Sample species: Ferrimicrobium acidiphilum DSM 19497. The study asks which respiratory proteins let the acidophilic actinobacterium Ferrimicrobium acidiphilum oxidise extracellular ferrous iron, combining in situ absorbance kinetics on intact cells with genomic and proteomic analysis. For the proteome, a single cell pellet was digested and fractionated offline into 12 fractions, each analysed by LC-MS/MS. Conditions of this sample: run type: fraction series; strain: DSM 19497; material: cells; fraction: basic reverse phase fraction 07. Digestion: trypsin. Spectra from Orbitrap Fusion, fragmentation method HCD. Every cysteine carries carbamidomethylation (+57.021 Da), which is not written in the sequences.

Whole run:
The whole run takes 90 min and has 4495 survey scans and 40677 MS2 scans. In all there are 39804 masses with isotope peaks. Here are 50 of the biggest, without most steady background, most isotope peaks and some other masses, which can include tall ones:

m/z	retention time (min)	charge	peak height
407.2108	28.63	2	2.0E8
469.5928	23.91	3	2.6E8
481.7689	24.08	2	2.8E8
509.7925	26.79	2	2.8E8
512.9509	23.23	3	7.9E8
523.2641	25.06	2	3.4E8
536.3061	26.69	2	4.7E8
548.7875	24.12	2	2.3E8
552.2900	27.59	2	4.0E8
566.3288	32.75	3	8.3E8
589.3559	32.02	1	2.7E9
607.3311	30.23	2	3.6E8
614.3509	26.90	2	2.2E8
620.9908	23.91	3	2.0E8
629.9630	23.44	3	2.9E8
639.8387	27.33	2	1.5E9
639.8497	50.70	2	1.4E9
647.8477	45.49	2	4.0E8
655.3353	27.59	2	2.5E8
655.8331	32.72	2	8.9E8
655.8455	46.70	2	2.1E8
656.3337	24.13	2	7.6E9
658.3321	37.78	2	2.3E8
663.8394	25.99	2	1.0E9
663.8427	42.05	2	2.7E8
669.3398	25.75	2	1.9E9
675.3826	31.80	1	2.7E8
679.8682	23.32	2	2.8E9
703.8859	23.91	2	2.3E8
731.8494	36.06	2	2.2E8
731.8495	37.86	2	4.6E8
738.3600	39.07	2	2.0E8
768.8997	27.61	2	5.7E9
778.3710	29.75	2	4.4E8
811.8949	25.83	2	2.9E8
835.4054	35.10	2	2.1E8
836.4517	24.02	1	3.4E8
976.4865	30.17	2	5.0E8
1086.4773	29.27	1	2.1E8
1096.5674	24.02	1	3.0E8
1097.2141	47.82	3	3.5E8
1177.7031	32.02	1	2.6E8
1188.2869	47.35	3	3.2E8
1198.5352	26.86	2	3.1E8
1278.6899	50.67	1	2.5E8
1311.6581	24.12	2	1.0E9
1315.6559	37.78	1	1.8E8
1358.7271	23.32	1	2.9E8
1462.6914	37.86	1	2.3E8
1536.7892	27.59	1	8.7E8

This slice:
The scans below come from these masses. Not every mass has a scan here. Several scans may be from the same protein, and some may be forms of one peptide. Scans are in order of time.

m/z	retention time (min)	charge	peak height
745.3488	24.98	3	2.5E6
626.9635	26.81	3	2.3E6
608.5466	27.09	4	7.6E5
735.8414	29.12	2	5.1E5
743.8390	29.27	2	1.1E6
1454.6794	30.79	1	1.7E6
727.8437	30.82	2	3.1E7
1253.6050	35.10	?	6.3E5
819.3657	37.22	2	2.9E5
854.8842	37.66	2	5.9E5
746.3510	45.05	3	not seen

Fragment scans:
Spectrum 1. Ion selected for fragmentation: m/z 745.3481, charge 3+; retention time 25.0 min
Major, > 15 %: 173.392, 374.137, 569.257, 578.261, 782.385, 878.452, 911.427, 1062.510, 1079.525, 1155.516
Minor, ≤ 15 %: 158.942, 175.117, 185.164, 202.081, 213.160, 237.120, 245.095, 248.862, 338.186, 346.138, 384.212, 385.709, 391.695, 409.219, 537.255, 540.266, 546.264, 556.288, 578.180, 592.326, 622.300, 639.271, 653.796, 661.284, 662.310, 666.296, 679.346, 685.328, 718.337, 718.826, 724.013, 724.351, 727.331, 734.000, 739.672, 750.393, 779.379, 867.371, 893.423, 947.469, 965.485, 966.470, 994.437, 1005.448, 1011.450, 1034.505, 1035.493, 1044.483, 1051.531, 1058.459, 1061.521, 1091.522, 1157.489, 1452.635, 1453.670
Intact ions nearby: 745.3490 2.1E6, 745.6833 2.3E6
Assigned peaks: [(175.117, "y1"), (185.164, "a2"), (202.081, "internal SN"), (213.160, "b2"), (245.095, "internal PM(+15.99)"), (338.186, "y2"), (374.137, "internal PM(+15.99)E"), (391.695, "y6^2+"), (409.219, "y3"), (540.266, "b10^2+"), (546.264, "y9-CH4SO^2+"), (556.288, "y4"), (569.257, "y9-H2O^2+"), (578.261, "y9^2+"), (592.326, "b5"), (653.796, "b12-NH3^2+"), (662.310, "b12^2+"), (679.346, "b6"), (685.328, "y5"), (724.013, "precursor-CH4SO^3+"), (724.351, "precursor-CH4SO^3+ M+1"), (739.672, "precursor-NH3^3+"), (750.393, "b7"), (782.385, "y6"), (878.452, "b8"), (893.423, "y7-H2O"), (911.427, "y7"), (947.469, "b9-H2O"), (965.485, "b9"), (1011.450, "y17^2+"), (1051.531, "a10"), (1058.459, "y8"), (1061.521, "b10-H2O"), (1062.510, "b10-NH3"), (1079.525, "b10"), (1091.522, "y9-CH4SO"), (1155.516, "y9"), (1452.635, "b13")]
Candidate peptides: {"VLNQHSAQSNPM(+15.99)EPEFAYR": "99%"}
From: Catalase-peroxidase (katG, A0A0D8FQQ1)

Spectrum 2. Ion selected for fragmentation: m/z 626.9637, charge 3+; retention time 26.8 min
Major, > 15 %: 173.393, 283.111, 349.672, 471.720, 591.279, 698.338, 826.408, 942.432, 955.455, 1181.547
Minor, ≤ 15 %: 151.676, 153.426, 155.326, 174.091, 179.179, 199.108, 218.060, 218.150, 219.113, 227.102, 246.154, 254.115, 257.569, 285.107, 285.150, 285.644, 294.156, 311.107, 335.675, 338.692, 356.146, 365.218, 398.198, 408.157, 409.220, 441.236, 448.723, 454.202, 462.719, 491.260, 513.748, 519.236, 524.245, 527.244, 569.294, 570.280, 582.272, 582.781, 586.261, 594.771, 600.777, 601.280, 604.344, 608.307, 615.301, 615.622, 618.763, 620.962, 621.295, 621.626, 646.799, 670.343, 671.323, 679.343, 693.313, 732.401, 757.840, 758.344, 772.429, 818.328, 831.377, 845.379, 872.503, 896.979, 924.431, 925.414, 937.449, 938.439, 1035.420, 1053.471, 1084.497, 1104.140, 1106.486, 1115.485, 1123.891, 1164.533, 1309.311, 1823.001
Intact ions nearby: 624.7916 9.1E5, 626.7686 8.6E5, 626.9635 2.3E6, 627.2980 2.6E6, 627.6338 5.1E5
Assigned peaks: [(199.108, "internal PE-CO"), (218.150, "y2"), (219.113, "internal FA"), (227.102, "internal PE"), (285.644, "b4^2+"), (349.672, "b5^2+"), (356.146, "internal PEE"), (365.218, "y3"), (398.198, "b6^2+"), (441.236, "b3"), (454.202, "b7-NH3^2+"), (462.719, "b7^2+"), (527.244, "b8^2+"), (570.280, "b4"), (582.272, "y10-H2O^2+"), (591.279, "y10^2+"), (600.777, "b9^2+"), (601.280, "b9^2+ M+1"), (608.307, "y5"), (620.962, "precursor-H2O^3+"), (621.295, "precursor-NH3^3+"), (621.626, "precursor-NH3^3+ M+1"), (646.799, "y11-NH3^2+"), (670.343, "a5"), (679.343, "y6"), (693.313, "b11^2+"), (698.338, "b5"), (757.840, "b12^2+"), (826.408, "y7"), (831.377, "b13^2+"), (924.431, "b7"), (937.449, "y8-H2O"), (938.439, "y8-NH3"), (955.455, "y8"), (1053.471, "b8"), (1084.497, "y9"), (1164.533, "y10-NH3"), (1181.547, "y10")]
Candidate peptides: {"RFHQ(+0.98)QPEEFANEFAK": "80%", "RFHQQ(+0.98)PEEFANEFAK": "15%"}
From: Catalase-peroxidase (katG, A0A0D8FQQ1)

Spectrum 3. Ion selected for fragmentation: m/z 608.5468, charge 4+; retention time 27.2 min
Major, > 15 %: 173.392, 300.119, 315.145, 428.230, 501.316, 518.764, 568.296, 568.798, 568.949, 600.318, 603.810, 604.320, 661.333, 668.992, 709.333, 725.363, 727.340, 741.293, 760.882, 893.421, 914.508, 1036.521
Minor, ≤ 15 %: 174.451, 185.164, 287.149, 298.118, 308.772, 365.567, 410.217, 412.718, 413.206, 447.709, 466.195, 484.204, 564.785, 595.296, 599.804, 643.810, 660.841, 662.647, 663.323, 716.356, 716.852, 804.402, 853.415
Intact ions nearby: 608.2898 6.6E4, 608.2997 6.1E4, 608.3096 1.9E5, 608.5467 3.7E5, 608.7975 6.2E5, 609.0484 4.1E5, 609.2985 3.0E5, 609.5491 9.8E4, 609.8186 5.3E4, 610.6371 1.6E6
Assigned peaks: [(287.149, "a2"), (298.118, "b2-NH3"), (300.119, "internal PSD"), (315.145, "b2"), (410.217, "b3-H2O"), (412.718, "y7^2+"), (413.206, "internal IPSD"), (428.230, "b3"), (484.204, "internal PSDPS"), (501.316, "y4"), (518.764, "y9^2+"), (568.296, "y10^2+"), (568.798, "y10^2+ M+1"), (568.949, "y16^3+"), (595.296, "b5-NH3"), (603.810, "y11^2+"), (661.333, "y12^2+"), (709.333, "b6-H2O"), (716.356, "y13-H2O^2+"), (716.852, "y13-NH3^2+"), (725.363, "y13^2+"), (727.340, "b6"), (760.882, "y14^2+"), (804.402, "y15^2+"), (893.421, "b8-H2O"), (1036.521, "y9")]
Candidate peptides: {"QWIPSDPSAQN(+0.98)AVPDAHDPTKR": "60%", "QWIPSDPSAQ(+0.98)NAVPDAHDPTKR": "35%"}
From: Catalase-peroxidase (katG, A0A0D8FQQ1)

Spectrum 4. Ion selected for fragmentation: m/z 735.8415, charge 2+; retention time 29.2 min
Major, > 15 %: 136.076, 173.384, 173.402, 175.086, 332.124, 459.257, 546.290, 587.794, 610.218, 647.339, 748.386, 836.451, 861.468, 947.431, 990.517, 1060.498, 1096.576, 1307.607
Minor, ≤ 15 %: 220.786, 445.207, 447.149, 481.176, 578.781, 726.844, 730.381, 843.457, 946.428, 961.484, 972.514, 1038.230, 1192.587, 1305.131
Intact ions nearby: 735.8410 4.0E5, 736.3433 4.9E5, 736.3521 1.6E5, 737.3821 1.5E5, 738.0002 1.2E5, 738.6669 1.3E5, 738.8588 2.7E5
Assigned peaks: [(136.076, "imm. Y"), (332.124, "internal W(+15.99)E"), (445.207, "internal W(+15.99)EL"), (459.257, "y5"), (481.176, "b3"), (546.290, "y6"), (587.794, "y11-H2O^2+"), (610.218, "b4"), (647.339, "y7"), (726.844, "precursor-H2O^2+"), (730.381, "y8-H2O"), (748.386, "y8"), (843.457, "y9-H2O"), (861.468, "y9"), (972.514, "y10-H2O"), (990.517, "y10"), (1192.587, "y11"), (1307.607, "y12")]
Candidate peptides: {"YDW(+15.99)ELTTSPSGAK": "90%"}
From: Catalase-peroxidase (katG, A0A0D8FQQ1)

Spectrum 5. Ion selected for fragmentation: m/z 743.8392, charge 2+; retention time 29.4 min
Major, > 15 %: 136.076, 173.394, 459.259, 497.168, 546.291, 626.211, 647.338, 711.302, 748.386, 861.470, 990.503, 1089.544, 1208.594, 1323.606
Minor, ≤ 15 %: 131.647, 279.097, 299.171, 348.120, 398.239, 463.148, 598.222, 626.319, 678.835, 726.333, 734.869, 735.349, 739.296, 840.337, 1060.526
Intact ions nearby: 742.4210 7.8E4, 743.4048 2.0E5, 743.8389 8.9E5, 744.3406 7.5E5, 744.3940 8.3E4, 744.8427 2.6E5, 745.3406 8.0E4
Relative to scan 4, the neutral mass is about 16.00 Da heavier. The peaks in common include scan 4's y5, y6, y7, y8, y9 and y10. Moved by the same mass: scan 4's b3 to 497.168, b4 to 626.211, y11 to 1208.594, y12 to 1323.606.
Assigned peaks: [(136.076, "imm. Y"), (279.097, "b2"), (348.120, "internal W(+31.99)E"), (459.259, "y5"), (463.148, "internal DW(+31.99)E"), (497.168, "b3"), (546.291, "y6"), (626.211, "b4"), (647.338, "y7"), (711.302, "a5"), (739.296, "b5"), (748.386, "y8"), (840.337, "b6"), (861.470, "y9"), (990.503, "y10"), (1208.594, "y11"), (1323.606, "y12")]
Candidate peptides: {"YDW(+31.99)ELTTSPSGAK": "90%"}
From: Catalase-peroxidase (katG, A0A0D8FQQ1)

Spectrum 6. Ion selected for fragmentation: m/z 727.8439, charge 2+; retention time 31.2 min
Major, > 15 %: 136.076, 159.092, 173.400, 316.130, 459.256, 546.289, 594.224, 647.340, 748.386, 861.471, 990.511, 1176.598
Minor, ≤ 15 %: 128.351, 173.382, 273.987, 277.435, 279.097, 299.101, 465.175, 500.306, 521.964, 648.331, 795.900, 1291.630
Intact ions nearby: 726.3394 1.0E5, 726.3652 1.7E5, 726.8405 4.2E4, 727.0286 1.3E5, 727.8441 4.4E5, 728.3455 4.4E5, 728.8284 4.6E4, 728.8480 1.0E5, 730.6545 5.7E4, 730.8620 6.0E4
Relative to scan 4, this peptide measures about 16.00 Da lighter. Recurring here: scan 4's y5, y6, y7, y8, y9 and y10. Shifted by that mass: scan 4's b3 to 465.175, b4 to 594.224, y11 to 1176.598, y12 to 1291.630.
Assigned peaks: [(136.076, "imm. Y"), (159.092, "imm. W"), (279.097, "b2"), (316.130, "internal WE"), (459.256, "y5"), (465.175, "b3"), (546.289, "y6"), (594.224, "b4"), (647.340, "y7"), (748.386, "y8"), (861.471, "y9"), (990.511, "y10"), (1176.598, "y11"), (1291.630, "y12")]
Candidate peptides: {"YDWELTTSPSGAK": "99%"}
From: Catalase-peroxidase (katG, A0A0D8FQQ1)

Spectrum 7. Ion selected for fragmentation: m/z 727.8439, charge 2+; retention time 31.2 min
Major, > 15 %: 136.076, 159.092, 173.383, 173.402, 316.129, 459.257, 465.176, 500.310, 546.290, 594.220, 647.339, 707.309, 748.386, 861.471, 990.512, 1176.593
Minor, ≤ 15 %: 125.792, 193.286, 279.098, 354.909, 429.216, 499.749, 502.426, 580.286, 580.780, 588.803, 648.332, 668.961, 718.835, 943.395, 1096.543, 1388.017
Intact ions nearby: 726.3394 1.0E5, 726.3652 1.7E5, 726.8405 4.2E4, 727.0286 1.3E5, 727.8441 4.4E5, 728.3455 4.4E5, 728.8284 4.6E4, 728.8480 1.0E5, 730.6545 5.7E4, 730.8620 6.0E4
Same precursor as scan 6 and at about the same time. Shared peaks include that scan's b4, y5, y6, y7, y8, y9, y10 and y11.
Assigned peaks: [(136.076, "imm. Y"), (159.092, "imm. W"), (279.098, "b2"), (316.129, "internal WE"), (429.216, "internal WEL"), (459.257, "y5"), (465.176, "b3"), (546.290, "y6"), (580.286, "y11-NH3^2+"), (588.803, "y11^2+"), (594.220, "b4"), (647.339, "y7"), (707.309, "b5"), (718.835, "precursor-H2O^2+"), (748.386, "y8"), (861.471, "y9"), (990.512, "y10"), (1176.593, "y11")]
Candidate peptides: {"YDWELTTSPSGAK": "99%"}
From: Catalase-peroxidase (katG, A0A0D8FQQ1)

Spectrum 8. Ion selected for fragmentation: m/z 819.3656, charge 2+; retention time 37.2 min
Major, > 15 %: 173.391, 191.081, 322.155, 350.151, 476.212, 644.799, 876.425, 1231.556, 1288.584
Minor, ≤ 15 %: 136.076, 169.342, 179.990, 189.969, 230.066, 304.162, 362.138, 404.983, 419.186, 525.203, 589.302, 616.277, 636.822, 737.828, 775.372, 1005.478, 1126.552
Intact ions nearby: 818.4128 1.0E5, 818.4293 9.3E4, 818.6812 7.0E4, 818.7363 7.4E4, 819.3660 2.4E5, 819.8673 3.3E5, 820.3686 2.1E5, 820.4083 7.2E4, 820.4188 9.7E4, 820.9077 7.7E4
Assigned peaks: [(136.076, "imm. Y"), (304.162, "y2"), (322.155, "a2"), (350.151, "b2"), (419.186, "y3"), (476.212, "y4"), (589.302, "y5"), (616.277, "y10^2+"), (644.799, "y11^2+"), (737.828, "y12^2+"), (775.372, "y6"), (876.425, "y7"), (1005.478, "y8"), (1231.556, "y10"), (1288.584, "y11")]
Candidate peptides: {"YWGPEETWLGDER": "99%"}
From: Catalase-peroxidase (katG, A0A0D8FQQ1)

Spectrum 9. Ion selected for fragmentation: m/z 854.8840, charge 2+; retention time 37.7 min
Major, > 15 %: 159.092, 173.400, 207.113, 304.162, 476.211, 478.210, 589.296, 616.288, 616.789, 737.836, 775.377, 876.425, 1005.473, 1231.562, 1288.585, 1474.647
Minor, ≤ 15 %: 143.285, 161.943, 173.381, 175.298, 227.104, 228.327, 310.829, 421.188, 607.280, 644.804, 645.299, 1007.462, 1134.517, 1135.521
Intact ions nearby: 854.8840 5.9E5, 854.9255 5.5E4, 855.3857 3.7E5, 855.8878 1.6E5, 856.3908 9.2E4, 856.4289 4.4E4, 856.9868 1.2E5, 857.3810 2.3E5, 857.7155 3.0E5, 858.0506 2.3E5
Relative to scan 8, the neutral mass is about 71.04 Da heavier. The peaks in common include scan 8's y6, y7, y8, y10, y10^2+, y11, y11^2+ and y12^2+. Shifted by that mass: scan 8's b2 to 421.188 (b3 here).
Assigned peaks: [(159.092, "imm. W"), (207.113, "a2"), (227.104, "internal PE"), (304.162, "y2"), (421.188, "b3"), (476.211, "y4"), (478.210, "b4"), (589.296, "y5"), (607.280, "y10-H2O^2+"), (616.288, "y10^2+"), (616.789, "y10^2+ M+1"), (644.804, "y11^2+"), (737.836, "y12^2+"), (775.377, "y6"), (876.425, "y7"), (1005.473, "y8"), (1134.517, "y9"), (1135.521, "y9 M+1"), (1231.562, "y10"), (1288.585, "y11")]
Candidate peptides: {"AYWGPEETWLGDER": "99%"}
From: Catalase-peroxidase (katG, A0A0D8FQQ1)

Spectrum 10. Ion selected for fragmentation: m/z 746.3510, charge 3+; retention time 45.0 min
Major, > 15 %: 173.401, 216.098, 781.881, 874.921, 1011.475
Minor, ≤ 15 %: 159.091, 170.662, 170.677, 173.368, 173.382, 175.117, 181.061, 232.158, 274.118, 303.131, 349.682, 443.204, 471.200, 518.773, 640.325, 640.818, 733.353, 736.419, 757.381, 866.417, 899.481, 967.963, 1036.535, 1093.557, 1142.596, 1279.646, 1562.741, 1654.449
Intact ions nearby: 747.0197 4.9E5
Assigned peaks: [(159.091, "imm. W"), (175.117, "y1"), (216.098, "b2"), (274.118, "internal SW"), (303.131, "b3"), (471.200, "b4-H2O"), (518.773, "y8^2+"), (640.325, "y10^2+"), (733.353, "y12^2+"), (736.419, "y6"), (781.881, "y13^2+"), (866.417, "y14-NH3^2+"), (874.921, "y14^2+"), (899.481, "y7"), (967.963, "y15^2+"), (1011.475, "y16^2+"), (1036.535, "y8"), (1093.557, "y9"), (1279.646, "y10"), (1562.741, "y13")]
Candidate peptides: {"SQSWWPADWGHYGPFFIR": "99%"}
From: Catalase-peroxidase (katG, A0A0D8FQQ1)

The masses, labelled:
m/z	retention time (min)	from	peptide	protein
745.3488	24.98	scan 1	VLNQHSAQSNPM(+15.99)EPEFAYR	katG
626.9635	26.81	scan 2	RFHQ(+0.98)QPEEFANEFAK (site uncertain)	katG
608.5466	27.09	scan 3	QWIPSDPSAQN(+0.98)AVPDAHDPTKR (site uncertain)	katG
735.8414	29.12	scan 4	YDW(+15.99)ELTTSPSGAK	katG
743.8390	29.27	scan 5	YDW(+31.99)ELTTSPSGAK	katG
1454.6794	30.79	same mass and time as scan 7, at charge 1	YDWELTTSPSGAK	katG
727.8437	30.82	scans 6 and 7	YDWELTTSPSGAK	katG
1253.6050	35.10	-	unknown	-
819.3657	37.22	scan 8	YWGPEETWLGDER	katG
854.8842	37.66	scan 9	AYWGPEETWLGDER	katG
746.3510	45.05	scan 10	SQSWWPADWGHYGPFFIR	katG

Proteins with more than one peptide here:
- Scans 1, 2, 3, 4, 5, 6, 7, 8, 9 and 10: 7 peptides of Catalase-peroxidase (katG, A0A0D8FQQ1). These scans cover residues 36-54, 76-93, 186-199, 331-365 and 389-403 of its 733 residues.